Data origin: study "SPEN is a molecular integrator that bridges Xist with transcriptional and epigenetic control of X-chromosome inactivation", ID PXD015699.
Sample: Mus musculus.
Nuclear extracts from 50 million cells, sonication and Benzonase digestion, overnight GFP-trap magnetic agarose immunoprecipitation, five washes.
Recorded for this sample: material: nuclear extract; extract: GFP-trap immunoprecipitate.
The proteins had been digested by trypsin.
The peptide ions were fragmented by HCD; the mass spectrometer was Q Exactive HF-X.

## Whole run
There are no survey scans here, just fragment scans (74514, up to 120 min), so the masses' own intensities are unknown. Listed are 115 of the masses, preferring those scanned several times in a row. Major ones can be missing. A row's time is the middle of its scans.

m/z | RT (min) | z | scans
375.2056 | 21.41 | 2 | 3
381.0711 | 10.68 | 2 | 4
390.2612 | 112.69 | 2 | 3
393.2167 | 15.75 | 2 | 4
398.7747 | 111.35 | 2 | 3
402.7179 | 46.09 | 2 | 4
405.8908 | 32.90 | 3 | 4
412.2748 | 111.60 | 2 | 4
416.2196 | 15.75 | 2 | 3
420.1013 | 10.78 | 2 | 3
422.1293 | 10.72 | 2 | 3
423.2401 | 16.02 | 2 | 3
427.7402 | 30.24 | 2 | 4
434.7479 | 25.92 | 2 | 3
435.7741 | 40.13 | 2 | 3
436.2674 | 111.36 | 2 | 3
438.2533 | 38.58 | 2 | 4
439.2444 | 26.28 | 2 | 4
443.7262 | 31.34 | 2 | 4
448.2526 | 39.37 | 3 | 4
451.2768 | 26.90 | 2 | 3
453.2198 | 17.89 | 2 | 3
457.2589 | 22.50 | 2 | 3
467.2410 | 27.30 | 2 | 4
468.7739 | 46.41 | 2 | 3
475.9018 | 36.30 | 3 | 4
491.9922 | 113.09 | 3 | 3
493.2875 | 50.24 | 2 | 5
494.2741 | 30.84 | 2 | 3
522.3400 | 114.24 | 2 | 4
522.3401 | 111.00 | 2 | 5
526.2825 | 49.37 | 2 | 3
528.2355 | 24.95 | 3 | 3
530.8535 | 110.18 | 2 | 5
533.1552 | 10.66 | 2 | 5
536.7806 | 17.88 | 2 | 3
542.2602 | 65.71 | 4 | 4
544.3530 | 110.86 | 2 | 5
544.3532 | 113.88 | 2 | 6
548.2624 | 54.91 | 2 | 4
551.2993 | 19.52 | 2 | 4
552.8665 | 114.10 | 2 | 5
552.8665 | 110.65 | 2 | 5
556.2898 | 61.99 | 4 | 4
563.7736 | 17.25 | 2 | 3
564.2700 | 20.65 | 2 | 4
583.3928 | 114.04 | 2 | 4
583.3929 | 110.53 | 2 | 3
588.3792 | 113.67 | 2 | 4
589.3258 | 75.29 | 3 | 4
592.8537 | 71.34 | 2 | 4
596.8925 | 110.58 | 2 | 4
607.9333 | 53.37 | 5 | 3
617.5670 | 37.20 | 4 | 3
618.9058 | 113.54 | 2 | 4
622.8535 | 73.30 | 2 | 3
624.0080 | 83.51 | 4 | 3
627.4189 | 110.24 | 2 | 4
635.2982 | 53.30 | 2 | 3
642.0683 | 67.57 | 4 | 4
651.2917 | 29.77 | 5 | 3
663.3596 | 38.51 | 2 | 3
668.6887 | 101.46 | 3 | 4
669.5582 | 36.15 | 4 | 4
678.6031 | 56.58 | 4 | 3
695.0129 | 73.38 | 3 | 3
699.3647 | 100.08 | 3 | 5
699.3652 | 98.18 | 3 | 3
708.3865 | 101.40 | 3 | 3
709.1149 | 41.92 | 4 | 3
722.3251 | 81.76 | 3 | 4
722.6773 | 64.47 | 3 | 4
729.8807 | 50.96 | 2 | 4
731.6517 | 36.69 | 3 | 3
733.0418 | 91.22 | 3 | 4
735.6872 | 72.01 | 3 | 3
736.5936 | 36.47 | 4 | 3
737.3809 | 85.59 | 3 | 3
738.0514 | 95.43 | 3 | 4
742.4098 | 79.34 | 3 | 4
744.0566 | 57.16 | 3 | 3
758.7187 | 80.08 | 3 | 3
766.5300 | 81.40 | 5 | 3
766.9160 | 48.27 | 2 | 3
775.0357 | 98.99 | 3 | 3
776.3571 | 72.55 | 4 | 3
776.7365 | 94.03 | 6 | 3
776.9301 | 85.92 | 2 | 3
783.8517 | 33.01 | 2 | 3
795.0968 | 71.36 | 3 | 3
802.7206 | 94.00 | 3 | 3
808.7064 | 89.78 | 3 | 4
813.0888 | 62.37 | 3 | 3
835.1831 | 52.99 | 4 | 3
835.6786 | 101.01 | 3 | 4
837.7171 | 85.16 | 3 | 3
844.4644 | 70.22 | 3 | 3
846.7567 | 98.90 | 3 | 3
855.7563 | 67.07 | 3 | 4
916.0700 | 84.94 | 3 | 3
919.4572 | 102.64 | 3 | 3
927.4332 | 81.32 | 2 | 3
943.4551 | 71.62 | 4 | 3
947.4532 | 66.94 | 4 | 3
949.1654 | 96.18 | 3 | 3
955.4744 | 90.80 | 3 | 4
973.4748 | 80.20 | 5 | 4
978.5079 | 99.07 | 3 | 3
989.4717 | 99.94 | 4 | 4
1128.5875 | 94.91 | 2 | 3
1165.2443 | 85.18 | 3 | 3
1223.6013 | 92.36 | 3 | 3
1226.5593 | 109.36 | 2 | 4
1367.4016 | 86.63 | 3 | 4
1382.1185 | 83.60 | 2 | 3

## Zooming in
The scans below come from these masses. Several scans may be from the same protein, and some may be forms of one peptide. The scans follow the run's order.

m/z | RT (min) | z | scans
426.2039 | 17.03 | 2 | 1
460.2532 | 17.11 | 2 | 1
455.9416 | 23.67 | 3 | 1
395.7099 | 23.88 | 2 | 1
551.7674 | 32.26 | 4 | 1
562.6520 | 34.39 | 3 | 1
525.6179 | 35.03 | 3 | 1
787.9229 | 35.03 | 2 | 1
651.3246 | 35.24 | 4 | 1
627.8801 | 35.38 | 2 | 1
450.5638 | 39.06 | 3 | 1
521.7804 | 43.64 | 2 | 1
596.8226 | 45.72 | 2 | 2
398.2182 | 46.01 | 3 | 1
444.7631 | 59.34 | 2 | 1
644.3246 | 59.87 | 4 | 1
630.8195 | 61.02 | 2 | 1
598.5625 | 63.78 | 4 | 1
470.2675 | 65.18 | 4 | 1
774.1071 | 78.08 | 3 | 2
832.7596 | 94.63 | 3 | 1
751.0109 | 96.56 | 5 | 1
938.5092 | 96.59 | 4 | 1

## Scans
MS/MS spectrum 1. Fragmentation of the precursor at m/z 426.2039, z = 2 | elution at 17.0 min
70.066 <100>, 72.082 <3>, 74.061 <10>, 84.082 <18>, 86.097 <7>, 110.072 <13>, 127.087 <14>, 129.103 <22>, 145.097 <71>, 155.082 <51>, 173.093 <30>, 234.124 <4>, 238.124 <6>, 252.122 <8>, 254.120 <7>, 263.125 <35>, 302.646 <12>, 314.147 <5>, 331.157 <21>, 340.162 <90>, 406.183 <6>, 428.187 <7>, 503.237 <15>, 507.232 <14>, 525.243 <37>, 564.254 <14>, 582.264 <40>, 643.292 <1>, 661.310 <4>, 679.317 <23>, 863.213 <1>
Best match: TAPGPGGHTG
Confidence: very strong, 99%
Source protein: Isoform 3 of PALM2-AKAP2 fusion protein (Pakap, O54931-3) (or a close relative)
Identified fragments:
  70.066 immonium P
  74.061 a1
  110.072 immonium H
  145.097 a2
  155.082 b2-18
  173.093 b2
  254.120 y6-18(2+)
  263.125 y6(2+)
  314.147 y3
  331.157 y8-18(2+)
  340.162 y8(2+)
  428.187 y5
  503.237 int(PGPGGH)
  507.232 y6-18
  525.243 y6
  564.254 y7-18
  582.264 y7
  661.310 y8-18
  679.317 y8

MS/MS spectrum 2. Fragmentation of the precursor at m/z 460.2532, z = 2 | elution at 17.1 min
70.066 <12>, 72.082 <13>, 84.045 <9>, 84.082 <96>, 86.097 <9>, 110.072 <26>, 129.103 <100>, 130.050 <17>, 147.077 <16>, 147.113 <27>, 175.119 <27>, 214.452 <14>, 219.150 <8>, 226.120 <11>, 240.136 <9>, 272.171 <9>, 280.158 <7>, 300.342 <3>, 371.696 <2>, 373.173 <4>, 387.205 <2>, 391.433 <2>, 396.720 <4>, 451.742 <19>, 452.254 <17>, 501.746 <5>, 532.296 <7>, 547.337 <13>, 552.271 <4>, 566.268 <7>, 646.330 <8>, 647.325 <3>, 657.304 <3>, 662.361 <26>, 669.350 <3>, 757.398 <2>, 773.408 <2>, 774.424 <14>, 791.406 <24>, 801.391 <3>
Best match: KEDFKPR
Confidence: very strong, 99%
Source protein: Death-inducer obliterator 1 (Dido1, Q8C9B9)
Identified fragments:
  70.066 immonium P
  84.045 immonium E-18
  84.082 immonium K-17
  175.119 y1
  240.136 b2-18
  272.171 y2
  373.173 b3
  387.205 y6-18(2+)
  451.742 precursor-17(2+)
  547.337 y4
  662.361 y5
  791.406 y6

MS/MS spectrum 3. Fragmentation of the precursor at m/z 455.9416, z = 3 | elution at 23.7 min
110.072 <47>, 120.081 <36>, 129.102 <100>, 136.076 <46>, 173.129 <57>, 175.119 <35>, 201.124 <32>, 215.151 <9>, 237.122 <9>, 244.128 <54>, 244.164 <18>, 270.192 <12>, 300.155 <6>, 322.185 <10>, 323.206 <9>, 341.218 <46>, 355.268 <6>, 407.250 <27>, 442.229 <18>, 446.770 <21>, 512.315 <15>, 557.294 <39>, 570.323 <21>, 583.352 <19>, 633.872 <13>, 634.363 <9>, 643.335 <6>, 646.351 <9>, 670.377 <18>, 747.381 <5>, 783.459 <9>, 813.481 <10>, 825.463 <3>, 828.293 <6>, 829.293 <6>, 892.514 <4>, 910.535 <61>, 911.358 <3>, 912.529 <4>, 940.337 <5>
Best match: VTAALPSEKKPPK
Confidence: very strong, 99%
Source protein: Death-inducer obliterator 1 (Dido1, Q8C9B9)
Identified fragments:
  129.102 y1-18
  173.129 a2
  201.124 b2
  244.128 int(TAA)
  244.164 y2
  323.206 y3-18
  341.218 y3
  407.250 y7(2+)
  442.229 int(PSEK)
  446.770 y8-18(2+)
  512.315 y9(2+)
  570.323 int(PSEKK)
  583.352 y11(2+)
  633.872 y12(2+)
  813.481 y7
  892.514 y8-18
  910.535 y8

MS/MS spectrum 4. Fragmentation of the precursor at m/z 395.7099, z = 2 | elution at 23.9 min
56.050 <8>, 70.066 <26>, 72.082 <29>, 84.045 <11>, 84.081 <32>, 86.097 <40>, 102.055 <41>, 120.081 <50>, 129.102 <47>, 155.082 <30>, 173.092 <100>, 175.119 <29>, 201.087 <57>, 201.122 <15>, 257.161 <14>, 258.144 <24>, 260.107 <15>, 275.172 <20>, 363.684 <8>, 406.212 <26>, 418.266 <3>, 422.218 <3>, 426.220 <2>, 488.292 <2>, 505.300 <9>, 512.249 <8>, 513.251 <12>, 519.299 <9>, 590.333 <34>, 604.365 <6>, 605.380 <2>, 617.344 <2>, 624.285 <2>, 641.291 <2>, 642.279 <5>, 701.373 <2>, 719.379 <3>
Best match: AEALMQK
Confidence: very strong, 99%
Source protein: Cholesin (Chlsn, Q9CXL3)
Identified fragments:
  84.045 immonium E-18
  84.081 immonium K-17
  86.097 immonium L/I
  102.055 immonium E
  129.102 y1-18
  173.092 a2
  201.087 b2
  257.161 y2-18
  258.144 y2-17
  260.107 int(MQ)
  275.172 y2
  406.212 y3
  519.299 y4
  590.333 y5
  701.373 y6-18
  719.379 y6

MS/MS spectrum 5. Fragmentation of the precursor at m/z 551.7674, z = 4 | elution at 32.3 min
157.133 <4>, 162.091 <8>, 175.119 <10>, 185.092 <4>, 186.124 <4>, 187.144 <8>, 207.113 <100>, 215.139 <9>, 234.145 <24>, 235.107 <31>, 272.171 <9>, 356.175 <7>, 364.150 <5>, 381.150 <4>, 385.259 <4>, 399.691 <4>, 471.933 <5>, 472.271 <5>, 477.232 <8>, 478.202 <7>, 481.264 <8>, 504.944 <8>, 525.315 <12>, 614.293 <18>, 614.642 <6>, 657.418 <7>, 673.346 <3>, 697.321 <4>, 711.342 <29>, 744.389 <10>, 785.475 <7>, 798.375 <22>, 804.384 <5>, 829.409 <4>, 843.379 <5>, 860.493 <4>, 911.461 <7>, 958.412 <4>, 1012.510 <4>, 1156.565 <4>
Best match: SFEPSGKESVGSTLSPHQDSK
Confidence: very strong, 99%
Source protein: Death-inducer obliterator 1 (Dido1, Q8C9B9)
Identified fragments:
  185.092 int(PS)
  186.124 int(GK)
  187.144 int(TL-28)
  207.113 a2
  215.139 int(TL)
  234.145 y2
  235.107 b2
  356.175 y6(2+)
  364.150 b3
  381.150 int(HQD)
  399.691 y7(2+)
  477.232 y4
  478.202 int(PHQD)
  614.293 y5
  711.342 y6
  798.375 y7
  911.461 y8
  1012.510 y9
  1156.565 y11

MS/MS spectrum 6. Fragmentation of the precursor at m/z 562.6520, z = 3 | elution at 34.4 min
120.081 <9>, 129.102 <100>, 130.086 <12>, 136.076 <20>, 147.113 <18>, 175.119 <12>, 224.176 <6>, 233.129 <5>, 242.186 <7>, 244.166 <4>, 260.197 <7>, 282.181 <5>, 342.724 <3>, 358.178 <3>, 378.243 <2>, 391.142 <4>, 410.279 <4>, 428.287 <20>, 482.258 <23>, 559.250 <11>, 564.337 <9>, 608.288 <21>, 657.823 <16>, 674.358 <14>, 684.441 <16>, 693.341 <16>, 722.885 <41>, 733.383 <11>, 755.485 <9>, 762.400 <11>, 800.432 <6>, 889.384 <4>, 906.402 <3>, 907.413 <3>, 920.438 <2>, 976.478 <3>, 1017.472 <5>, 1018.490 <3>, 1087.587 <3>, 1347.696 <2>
Best match: KLPPYSNMAGAKPAIK
Confidence: very strong, 99%
Source protein: Death-inducer obliterator 1 (Dido1, Q8C9B9)
Identified fragments:
  129.102 y1-18
  130.086 y1-17
  136.076 immonium Y
  147.113 y1
  224.176 b2-18
  242.186 b2
  260.197 y2
  282.181 int(PAI)
  342.724 y7(2+)
  358.178 int(PPY)
  378.243 y8(2+)
  410.279 y4-18
  428.287 y4
  482.258 y14(3+)
  559.250 int(PPYSN)
  674.358 y13(2+)
  684.441 y7
  722.885 y14(2+)
  755.485 y8
  800.432 b7
  1087.587 y11

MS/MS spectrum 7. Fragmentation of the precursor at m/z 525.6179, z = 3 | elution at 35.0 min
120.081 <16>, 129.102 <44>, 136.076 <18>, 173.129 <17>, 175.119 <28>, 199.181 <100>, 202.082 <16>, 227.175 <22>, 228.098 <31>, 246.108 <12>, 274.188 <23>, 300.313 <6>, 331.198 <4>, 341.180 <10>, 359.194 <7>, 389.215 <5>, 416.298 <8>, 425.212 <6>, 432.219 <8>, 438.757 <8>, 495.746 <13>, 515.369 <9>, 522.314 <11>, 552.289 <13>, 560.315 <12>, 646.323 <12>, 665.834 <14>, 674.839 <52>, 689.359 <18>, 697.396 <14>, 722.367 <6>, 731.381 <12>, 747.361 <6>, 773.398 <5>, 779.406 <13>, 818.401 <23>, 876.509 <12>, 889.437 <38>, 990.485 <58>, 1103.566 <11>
Best match: LLGSTLTAEEKQER
Confidence: very strong, 99%
Source protein: Actin-related protein 5 (Actr5, Q80US4)
Identified fragments:
  175.119 y1
  199.181 a2
  227.175 b2
  228.098 int(GST-18)
  246.108 int(GST)
  359.194 int(LGST)
  432.219 y3
  495.746 y8(2+)
  552.289 y9(2+)
  560.315 y4
  646.323 y11(2+)
  665.834 y12-18(2+)
  674.839 y12(2+)
  689.359 y5
  731.381 y13(2+)
  818.401 y6
  889.437 y7
  990.485 y8
  1103.566 y9

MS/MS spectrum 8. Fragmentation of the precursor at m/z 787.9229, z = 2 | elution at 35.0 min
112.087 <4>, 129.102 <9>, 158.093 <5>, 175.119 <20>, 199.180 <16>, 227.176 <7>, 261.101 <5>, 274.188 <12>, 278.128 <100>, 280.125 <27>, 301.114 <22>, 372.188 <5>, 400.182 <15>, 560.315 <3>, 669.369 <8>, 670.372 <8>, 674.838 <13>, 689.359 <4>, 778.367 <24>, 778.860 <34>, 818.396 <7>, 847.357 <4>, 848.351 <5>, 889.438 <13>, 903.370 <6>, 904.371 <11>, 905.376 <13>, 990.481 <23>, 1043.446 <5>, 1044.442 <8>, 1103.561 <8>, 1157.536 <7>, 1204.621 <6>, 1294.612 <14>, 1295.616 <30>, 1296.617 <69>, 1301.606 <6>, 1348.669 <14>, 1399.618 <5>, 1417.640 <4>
Same neutral mass as scan 7, at another charge and at about the same time. Recurring here: scan 7's y1, y4, y5, y6, y7, y8, y9 and y12(2+).
Best match: LLGSTLTAEEKQER
Confidence: very strong, 99%
Source protein: Actin-related protein 5 (Actr5, Q80US4)
Identified fragments:
  112.087 immonium R-17
  158.093 y1-17
  175.119 y1
  199.180 a2
  227.176 b2
  560.315 y4
  674.838 y12(2+)
  689.359 y5
  818.396 y6
  889.438 y7
  990.481 y8
  1103.561 y9
  1204.621 y10
  1348.669 y12

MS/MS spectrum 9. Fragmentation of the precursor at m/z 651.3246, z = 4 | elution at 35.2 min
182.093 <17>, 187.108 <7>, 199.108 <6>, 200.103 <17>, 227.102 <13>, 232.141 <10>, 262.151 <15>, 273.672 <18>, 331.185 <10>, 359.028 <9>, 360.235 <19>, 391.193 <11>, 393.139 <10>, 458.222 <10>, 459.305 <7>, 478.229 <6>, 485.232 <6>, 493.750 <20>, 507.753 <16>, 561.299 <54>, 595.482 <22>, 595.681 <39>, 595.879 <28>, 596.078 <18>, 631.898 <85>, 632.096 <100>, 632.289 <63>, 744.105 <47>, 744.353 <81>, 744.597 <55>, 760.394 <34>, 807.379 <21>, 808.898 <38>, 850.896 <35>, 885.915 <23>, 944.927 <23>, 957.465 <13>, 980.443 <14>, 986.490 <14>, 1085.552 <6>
Best match: ERFEAGSKEKPLDEPEAQGLESR
Confidence: strong, 90%
Source protein: Death-inducer obliterator 1 (Dido1, Q8C9B9)
Identified fragments:
  262.151 y2
  391.193 y3
  485.232 y9-17(2+)
  493.750 y9(2+)
  561.299 y5
  760.394 y7
  808.898 b14(2+)
  957.465 b17(2+)
  986.490 y9

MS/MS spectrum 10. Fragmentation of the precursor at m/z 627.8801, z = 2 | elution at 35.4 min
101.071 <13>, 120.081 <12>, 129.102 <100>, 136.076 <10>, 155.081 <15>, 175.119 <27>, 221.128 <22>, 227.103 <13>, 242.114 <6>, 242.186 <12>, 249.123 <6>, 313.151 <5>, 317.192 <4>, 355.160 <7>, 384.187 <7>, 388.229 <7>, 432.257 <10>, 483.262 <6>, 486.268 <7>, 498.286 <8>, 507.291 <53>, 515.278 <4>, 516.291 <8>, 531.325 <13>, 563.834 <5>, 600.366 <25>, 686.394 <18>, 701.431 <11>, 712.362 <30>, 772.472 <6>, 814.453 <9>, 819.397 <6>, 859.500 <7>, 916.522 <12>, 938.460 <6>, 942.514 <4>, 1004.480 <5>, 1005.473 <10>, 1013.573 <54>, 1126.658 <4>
Best match: KLPGSAAVVGVTR
Confidence: very strong, 99%
Source protein: Death-inducer obliterator 1 (Dido1, Q8C9B9)
Identified fragments:
  175.119 y1
  242.114 int(PGS)
  242.186 b2
  313.151 int(PGSA)
  384.187 int(PGSAA)
  432.257 y4
  498.286 y11-18(2+)
  507.291 y11(2+)
  531.325 y5
  563.834 y12(2+)
  701.431 y7
  772.472 y8
  859.500 y9
  916.522 y10
  1013.573 y11
  1126.658 y12
Probably co-isolated: RLESPEPEQQGLQAAAR/3 at m/z 627.32, with y3 317.192, y4 388.229, b4 486.268, y5 516.291, y7 686.394, b6 712.362, y8 814.453, b8 938.460, y9 942.514

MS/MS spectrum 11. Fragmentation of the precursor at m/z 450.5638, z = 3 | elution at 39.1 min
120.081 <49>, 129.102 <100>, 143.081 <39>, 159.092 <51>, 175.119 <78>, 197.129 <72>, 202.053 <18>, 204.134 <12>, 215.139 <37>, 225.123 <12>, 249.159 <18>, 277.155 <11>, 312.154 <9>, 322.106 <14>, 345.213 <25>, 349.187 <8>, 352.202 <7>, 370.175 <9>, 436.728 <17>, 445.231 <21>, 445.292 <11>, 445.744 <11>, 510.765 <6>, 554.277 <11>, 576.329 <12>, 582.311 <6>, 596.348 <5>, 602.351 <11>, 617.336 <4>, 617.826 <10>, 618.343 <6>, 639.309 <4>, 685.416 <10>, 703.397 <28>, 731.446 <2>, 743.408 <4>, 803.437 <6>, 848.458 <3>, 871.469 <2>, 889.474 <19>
Best match: ELSMWTEKPTK
Confidence: very strong, 99%
Source protein: Death-inducer obliterator 1 (Dido1, Q8C9B9)
Identified fragments:
  129.102 y1-18
  159.092 immonium W
  215.139 a2
  225.123 b2-18
  312.154 b3-18
  345.213 y3
  352.202 y6(2+)
  436.728 y7-17(2+)
  510.765 y8(2+)
  554.277 y9(2+)
  602.351 y5
  703.397 y6
  871.469 y7-18
  889.474 y7

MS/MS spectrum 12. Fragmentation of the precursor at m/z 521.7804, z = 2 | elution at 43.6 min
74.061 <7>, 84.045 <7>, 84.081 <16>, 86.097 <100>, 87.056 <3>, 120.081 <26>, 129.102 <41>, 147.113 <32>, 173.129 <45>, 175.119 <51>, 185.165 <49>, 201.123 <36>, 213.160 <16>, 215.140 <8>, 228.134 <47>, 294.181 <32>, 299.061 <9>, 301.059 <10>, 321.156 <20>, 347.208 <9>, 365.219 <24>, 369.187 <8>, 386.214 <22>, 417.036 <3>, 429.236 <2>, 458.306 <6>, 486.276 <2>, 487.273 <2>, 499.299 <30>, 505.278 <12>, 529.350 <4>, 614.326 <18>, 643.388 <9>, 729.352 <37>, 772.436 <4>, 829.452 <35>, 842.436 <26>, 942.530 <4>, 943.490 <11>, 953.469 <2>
Best match: VTIDDLPNR
Confidence: very strong, 99%
Source protein: Death-inducer obliterator 1 (Dido1, Q8C9B9)
Identified fragments:
  74.061 immonium T
  86.097 immonium L/I
  87.056 immonium N
  173.129 a2
  175.119 y1
  201.123 b2
  215.140 int(TI)
  369.187 y3-17
  386.214 y3
  429.236 b4
  499.299 y4
  614.326 y5
  729.352 y6
  842.436 y7
  943.490 y8
Probably co-isolated: VLGENAIAVR/2 at m/z 521.31, with b2 213.160, y4 458.306, y5 529.350, y6 643.388, y7 772.436, y8 829.452

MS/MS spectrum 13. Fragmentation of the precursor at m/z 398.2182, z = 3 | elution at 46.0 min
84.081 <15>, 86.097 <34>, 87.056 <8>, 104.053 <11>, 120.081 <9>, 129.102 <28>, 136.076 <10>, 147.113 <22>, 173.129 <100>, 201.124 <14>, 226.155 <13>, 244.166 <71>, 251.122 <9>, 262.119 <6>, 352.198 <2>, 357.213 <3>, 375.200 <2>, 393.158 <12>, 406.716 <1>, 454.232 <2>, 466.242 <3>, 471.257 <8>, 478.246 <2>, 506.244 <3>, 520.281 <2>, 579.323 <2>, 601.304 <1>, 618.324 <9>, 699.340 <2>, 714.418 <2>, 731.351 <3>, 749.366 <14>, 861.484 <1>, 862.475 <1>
Best match: SIMFNLKDPK
Confidence: weak, 50%
Other candidates: SLMFNLKDPK (weak, 50%)
Source protein: Death-inducer obliterator 1 (Dido1, Q8C9B9)
Identified fragments, taking the likeliest candidate:
  84.081 immonium K-17
  86.097 immonium L/I
  87.056 immonium N
  104.053 immonium M
  120.081 immonium F
  129.102 y1-18
  147.113 y1
  173.129 a2
  201.124 b2
  226.155 y2-18
  244.166 y2
  262.119 int(FN)
  357.213 int(LKD)
  375.200 int(FNL)
  393.158 int(MFN)
  466.242 b8-18(2+)
  471.257 int(NLKD)
  506.244 int(IMFN)
  714.418 y6
  861.484 y7

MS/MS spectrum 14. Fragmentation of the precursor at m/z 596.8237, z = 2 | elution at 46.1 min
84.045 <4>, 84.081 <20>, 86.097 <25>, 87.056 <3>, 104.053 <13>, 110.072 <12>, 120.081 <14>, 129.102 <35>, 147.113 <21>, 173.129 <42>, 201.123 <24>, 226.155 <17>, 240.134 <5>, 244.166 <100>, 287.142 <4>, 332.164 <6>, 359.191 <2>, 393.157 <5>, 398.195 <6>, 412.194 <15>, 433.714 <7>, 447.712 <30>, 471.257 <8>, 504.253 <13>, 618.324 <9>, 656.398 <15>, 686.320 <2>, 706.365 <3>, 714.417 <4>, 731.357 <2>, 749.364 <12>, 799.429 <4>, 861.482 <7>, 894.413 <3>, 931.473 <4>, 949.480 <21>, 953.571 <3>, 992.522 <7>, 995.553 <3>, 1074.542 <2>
Best match: SIMFNLKDPK
Confidence: weak, 50%
Other candidates: SLMFNLKDPK (weak, 50%)
Source protein: Death-inducer obliterator 1 (Dido1, Q8C9B9)
Identified fragments, taking the likeliest candidate:
  84.081 immonium K-17
  86.097 immonium L/I
  87.056 immonium N
  104.053 immonium M
  120.081 immonium F
  129.102 y1-18
  147.113 y1
  173.129 a2
  201.123 b2
  226.155 y2-18
  244.166 y2
  332.164 b3
  359.191 y3
  393.157 int(MFN)
  471.257 int(NLKD)
  706.365 b6
  714.417 y6
  861.482 y7
  931.473 b8-18
  949.480 b8
  992.522 y8

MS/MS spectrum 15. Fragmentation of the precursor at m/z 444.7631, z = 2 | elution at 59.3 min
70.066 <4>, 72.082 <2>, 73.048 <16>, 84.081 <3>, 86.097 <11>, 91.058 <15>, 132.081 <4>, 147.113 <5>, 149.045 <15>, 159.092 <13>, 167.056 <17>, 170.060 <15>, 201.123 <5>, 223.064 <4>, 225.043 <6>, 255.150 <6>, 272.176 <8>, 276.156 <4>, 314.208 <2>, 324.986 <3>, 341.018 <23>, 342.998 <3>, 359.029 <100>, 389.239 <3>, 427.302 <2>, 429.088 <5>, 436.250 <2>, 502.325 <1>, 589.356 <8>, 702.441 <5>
Best match: WLSLIEK
Confidence: very strong, 99%
Source protein: F-box only protein 15 (Fbxo15, Q9QZN0) (or a close relative)
Identified fragments:
  84.081 immonium K-17
  86.097 immonium L/I
  147.113 y1
  159.092 immonium W
  272.176 a2
  276.156 y2
  389.239 y3
  436.250 precursor-17(2+)
  502.325 y4
  589.356 y5
  702.441 y6

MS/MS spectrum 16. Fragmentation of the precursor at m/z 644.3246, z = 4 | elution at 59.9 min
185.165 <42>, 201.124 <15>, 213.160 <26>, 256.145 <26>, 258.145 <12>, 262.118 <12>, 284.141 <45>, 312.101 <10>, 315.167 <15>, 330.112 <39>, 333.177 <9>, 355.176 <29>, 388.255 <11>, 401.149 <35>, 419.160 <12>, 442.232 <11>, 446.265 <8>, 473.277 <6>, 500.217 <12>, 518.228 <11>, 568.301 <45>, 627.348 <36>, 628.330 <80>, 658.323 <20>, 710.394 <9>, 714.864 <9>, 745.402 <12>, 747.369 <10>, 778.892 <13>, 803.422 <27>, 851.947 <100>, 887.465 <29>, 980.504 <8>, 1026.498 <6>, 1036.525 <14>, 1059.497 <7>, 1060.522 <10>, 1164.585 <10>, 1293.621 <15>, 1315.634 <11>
Best match: ESMAVPWAPGENAVLRPEHDIQK
Confidence: strong, 90%
Source protein: Death-inducer obliterator 1 (Dido1, Q8C9B9)
Identified fragments:
  185.165 int(VL-28)
  213.160 int(VL)
  256.145 int(PW-28)
  258.145 y2-17
  284.141 int(PW)
  330.112 b3-18
  355.176 int(PWA)
  388.255 y3
  401.149 b4-18
  419.160 b4
  500.217 b5-18
  518.228 b5
  568.301 y15(3+)
  710.394 y12(2+)
  803.422 y14(2+)
  851.947 y15(2+)
  887.465 y16(2+)
  980.504 y17(2+)

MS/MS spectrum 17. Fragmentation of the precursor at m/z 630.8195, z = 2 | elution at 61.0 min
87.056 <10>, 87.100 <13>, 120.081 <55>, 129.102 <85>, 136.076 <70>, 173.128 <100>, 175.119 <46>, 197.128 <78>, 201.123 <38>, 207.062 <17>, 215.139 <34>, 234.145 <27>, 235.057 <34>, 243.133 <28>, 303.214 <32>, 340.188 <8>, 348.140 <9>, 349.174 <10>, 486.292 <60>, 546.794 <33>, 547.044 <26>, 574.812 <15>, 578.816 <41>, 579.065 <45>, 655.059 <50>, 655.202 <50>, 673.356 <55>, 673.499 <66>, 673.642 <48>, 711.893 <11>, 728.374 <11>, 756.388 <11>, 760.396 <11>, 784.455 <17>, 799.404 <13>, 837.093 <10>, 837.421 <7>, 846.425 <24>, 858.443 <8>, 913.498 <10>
Best match: MCLEANIPLEK
Confidence: strong, 90%
Source protein: CGG triplet repeat-binding protein 1 (Cggbp1, Q8BHG9)
Identified fragments:
  87.056 immonium N
  129.102 y1-18
  207.062 a2
  235.057 b2
  348.140 b3
  486.292 y4
  784.455 y7
  913.498 y8

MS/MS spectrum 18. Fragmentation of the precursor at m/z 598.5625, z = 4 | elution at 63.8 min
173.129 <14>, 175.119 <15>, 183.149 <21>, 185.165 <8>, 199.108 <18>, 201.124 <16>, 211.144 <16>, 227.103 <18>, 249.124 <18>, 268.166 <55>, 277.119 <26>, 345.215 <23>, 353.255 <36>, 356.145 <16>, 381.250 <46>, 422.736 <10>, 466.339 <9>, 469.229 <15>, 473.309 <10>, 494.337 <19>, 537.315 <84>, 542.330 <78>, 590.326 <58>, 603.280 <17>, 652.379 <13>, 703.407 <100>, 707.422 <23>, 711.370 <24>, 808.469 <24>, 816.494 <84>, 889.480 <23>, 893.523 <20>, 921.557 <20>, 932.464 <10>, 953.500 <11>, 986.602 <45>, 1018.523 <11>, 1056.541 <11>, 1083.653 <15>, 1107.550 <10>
Against scan 11, the neutral mass is about 1041.55 Da heavier. The peaks in common include scan 11's y3, y6 and y7.
Best match: MKPEELVSKELSMWTEKPTK
Confidence: strong, 90%
Source protein: Death-inducer obliterator 1 (Dido1, Q8C9B9)
Identified fragments:
  345.215 y3
  473.309 y4
  703.407 y6
  711.370 y18(3+)
  889.480 y7
  953.500 y16(2+)
  1107.550 y9
Probably co-isolated: IPGIIISASAVR/2 at m/z 598.87, with y1 175.119, b2 211.144, b3 268.166, b4 381.250, b5 494.337, y6 590.326, y8 816.494, y10 986.602, y11 1083.653

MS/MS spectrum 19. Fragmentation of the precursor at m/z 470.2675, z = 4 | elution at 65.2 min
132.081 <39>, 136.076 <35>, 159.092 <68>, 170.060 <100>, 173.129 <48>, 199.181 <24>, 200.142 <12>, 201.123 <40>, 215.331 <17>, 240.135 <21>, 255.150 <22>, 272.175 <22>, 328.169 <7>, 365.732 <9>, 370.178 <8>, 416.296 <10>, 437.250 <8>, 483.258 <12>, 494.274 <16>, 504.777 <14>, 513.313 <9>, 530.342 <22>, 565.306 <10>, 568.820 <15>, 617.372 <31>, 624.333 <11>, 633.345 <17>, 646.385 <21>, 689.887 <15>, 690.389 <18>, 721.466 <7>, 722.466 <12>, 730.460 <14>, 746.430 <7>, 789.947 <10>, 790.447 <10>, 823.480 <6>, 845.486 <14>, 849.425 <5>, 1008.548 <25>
Best match: WLSLIEKYDLSNLRK
Confidence: very strong, 99%
Source protein: F-box only protein 15 (Fbxo15, Q9QZN0)
Identified fragments:
  136.076 immonium Y
  159.092 immonium W
  173.129 int(LS-28)
  201.123 int(LS)
  272.175 a2
  365.732 y6(2+)
  416.296 y3
  504.777 y8(2+)
  513.313 y4-17
  530.342 y4
  568.820 y9(2+)
  617.372 y5
  633.345 y10(2+)
  689.887 y11(2+)
  690.389 y11(2+) M+1
  730.460 y6
  746.430 y12(2+)
  789.947 y13(2+)
  790.447 y13(2+) M+1
  845.486 y7
  1008.548 y8

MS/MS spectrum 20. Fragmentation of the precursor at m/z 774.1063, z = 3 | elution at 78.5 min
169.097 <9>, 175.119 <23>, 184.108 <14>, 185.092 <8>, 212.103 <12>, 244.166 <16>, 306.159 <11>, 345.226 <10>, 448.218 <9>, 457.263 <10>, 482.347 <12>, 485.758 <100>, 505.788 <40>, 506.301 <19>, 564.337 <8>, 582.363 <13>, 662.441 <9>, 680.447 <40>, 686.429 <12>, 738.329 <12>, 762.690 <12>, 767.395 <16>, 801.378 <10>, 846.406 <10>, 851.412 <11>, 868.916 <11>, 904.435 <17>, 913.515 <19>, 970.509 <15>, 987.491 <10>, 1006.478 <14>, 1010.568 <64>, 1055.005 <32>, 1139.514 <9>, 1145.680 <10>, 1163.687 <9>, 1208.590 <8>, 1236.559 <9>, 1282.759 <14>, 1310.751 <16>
Best match: RVLLPTPPSTTFPPSFPLQPK
Confidence: strong, 90%
Source protein: Death-inducer obliterator 1 (Dido1, Q8C9B9)
Identified fragments:
  244.166 y2
  457.263 y8(2+)
  482.347 b4
  505.788 y9(2+)
  582.363 y5
  662.441 b6-18
  680.447 b6
  913.515 y8
  1010.568 y9
  1145.680 b11-18
  1163.687 b11
  1282.759 a12
  1310.751 b12

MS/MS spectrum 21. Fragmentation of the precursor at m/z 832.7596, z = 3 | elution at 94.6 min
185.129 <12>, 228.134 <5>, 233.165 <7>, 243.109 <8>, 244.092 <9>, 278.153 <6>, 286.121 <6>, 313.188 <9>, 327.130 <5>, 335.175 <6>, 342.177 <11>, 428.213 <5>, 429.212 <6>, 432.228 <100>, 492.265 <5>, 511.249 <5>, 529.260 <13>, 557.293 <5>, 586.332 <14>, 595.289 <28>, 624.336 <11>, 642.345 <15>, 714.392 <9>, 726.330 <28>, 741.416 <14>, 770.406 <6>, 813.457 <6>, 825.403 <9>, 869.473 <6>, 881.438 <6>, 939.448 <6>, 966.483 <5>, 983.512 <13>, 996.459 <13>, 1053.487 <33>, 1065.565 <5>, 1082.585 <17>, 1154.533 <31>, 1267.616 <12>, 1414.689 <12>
Best match: AIQDTLVQNVFLTGGNVMYPGMK
Confidence: very strong, 99%
Source protein: Actin-related protein 5 (Actr5, Q80US4)
Identified fragments:
  185.129 b2
  228.134 int(VQ)
  243.109 int(QN)
  244.092 int(QD)
  278.153 y2
  286.121 int(PGM)
  313.188 b3
  335.175 y3
  342.177 int(VQN)
  428.213 b4
  432.228 y4
  511.249 b5-18
  529.260 b5
  595.289 y5
  624.336 b6-18
  642.345 b6
  726.330 y6
  741.416 b7
  825.403 y7
  869.473 b8
  939.448 y8
  966.483 b9-17
  983.512 b9
  996.459 y9
  1053.487 y10
  1065.565 b10-17
  1082.585 b10
  1154.533 y11
  1267.616 y12
  1414.689 y13

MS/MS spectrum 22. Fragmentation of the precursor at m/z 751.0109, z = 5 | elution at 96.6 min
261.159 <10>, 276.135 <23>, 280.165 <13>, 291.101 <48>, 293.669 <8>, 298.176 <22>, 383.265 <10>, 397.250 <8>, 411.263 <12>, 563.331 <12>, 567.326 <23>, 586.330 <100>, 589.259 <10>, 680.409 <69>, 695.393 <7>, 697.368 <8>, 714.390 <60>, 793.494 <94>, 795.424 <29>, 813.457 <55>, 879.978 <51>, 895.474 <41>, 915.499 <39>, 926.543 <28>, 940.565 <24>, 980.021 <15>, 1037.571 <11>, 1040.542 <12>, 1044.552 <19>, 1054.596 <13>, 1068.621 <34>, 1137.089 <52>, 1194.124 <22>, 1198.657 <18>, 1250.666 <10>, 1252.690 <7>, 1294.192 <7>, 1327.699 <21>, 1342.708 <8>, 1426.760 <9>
Best match: IRAPEIIFQPSLIGEEQAGIAETLHFVLDRYPK
Confidence: strong, 90%
Source protein: Actin-related protein 5 (Actr5, Q80US4)
Identified fragments:
  280.165 int(PSL-18)
  298.176 int(PSL)
  397.250 b7(2+)
  411.263 int(PSLI)
  563.331 y4
  567.326 b5
  680.409 b6
  793.494 b7
  879.978 y15(2+)
  915.499 y16(2+)
  940.565 b8
  1037.571 y8
  1068.621 b9
  1137.089 y20(2+)

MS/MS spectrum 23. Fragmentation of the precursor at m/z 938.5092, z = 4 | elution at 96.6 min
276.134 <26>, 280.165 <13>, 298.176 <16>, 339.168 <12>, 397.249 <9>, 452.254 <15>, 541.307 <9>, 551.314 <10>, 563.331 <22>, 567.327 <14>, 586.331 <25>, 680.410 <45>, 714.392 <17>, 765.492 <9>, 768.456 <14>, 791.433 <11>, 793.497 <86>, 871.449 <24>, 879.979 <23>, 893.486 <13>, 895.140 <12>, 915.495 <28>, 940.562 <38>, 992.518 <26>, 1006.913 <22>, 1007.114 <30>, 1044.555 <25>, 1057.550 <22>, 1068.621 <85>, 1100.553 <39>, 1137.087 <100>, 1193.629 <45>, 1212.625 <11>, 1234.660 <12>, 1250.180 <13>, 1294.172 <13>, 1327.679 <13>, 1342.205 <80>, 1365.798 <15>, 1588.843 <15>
Same neutral mass as scan 22, at another charge and at about the same time. Recurring here: scan 22's b7, b7(2+), b8, b9, y4, y15(2+), y16(2+) and y20(2+).
Best match: IRAPEIIFQPSLIGEEQAGIAETLHFVLDRYPK
Confidence: strong, 90%
Source protein: Actin-related protein 5 (Actr5, Q80US4)
Identified fragments:
  276.134 int(FQ)
  280.165 int(PSL-18)
  298.176 int(PSL)
  397.249 b7(2+)
  563.331 y4
  567.327 b5
  680.410 b6
  768.456 b14(2+)
  791.433 y6
  793.497 b7
  879.979 y15(2+)
  895.140 y24(3+)
  915.495 y16(2+)
  940.562 b8
  1068.621 b9
  1137.087 y20(2+)
  1193.629 y21(2+)
  1250.180 y22(2+)
  1342.205 y24(2+)
  1365.798 b12
  1588.843 y13

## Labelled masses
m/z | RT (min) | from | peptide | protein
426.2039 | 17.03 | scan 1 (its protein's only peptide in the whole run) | TAPGPGGHTG | Pakap (or a close relative) (rests on one peptide)
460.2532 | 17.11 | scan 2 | KEDFKPR | Dido1
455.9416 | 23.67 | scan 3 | VTAALPSEKKPPK | Dido1
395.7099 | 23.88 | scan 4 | AEALMQK | Chlsn
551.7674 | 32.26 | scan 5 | SFEPSGKESVGSTLSPHQDSK | Dido1
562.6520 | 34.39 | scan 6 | KLPPYSNMAGAKPAIK | Dido1
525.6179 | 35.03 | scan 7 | LLGSTLTAEEKQER | Actr5
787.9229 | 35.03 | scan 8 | LLGSTLTAEEKQER | Actr5
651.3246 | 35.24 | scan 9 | ERFEAGSKEKPLDEPEAQGLESR | Dido1
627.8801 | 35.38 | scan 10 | KLPGSAAVVGVTR | Dido1
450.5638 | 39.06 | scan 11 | ELSMWTEKPTK | Dido1
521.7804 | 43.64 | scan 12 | VTIDDLPNR | Dido1
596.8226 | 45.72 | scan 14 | SIMFNLKDPK (I or L uncertain) | Dido1
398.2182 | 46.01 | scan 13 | SIMFNLKDPK (I or L uncertain) | Dido1
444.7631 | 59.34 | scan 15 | WLSLIEK | Fbxo15 (or a close relative)
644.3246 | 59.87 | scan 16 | ESMAVPWAPGENAVLRPEHDIQK | Dido1
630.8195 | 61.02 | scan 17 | MCLEANIPLEK | Cggbp1
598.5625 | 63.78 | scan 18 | MKPEELVSKELSMWTEKPTK | Dido1
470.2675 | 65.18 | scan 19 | WLSLIEKYDLSNLRK | Fbxo15
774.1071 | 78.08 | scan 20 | RVLLPTPPSTTFPPSFPLQPK | Dido1
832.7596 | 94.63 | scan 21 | AIQDTLVQNVFLTGGNVMYPGMK | Actr5
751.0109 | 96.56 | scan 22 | IRAPEIIFQPSLIGEEQAGIAETLHFVLDRYPK | Actr5
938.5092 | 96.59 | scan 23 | IRAPEIIFQPSLIGEEQAGIAETLHFVLDRYPK | Actr5

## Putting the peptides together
- Scans 2, 3, 5, 6, 9, 10, 11, 12, 13, 14, 16, 18 and 20: 12 peptides of Death-inducer obliterator 1 (Dido1, Q8C9B9). These scans cover residues 570-585, 624-636, 724-733, 754-773, 877-883, 1226-1238, 1322-1342, 1433-1441, 1609-1631, 1663-1683 and 2101-2123 of its 2256 residues.
- Scans 7, 8, 21, 22 and 23: 3 peptides of Actin-related protein 5 (Actr5, Q80US4). These scans cover residues 284-297 and 450-505 of its 605 residues.
- Scans 15 and 19: 2 peptides of F-box only protein 15 (Fbxo15, Q9QZN0). These scans cover residues 189-203 of its 433 residues. 1 of the peptides could also come from a close relative.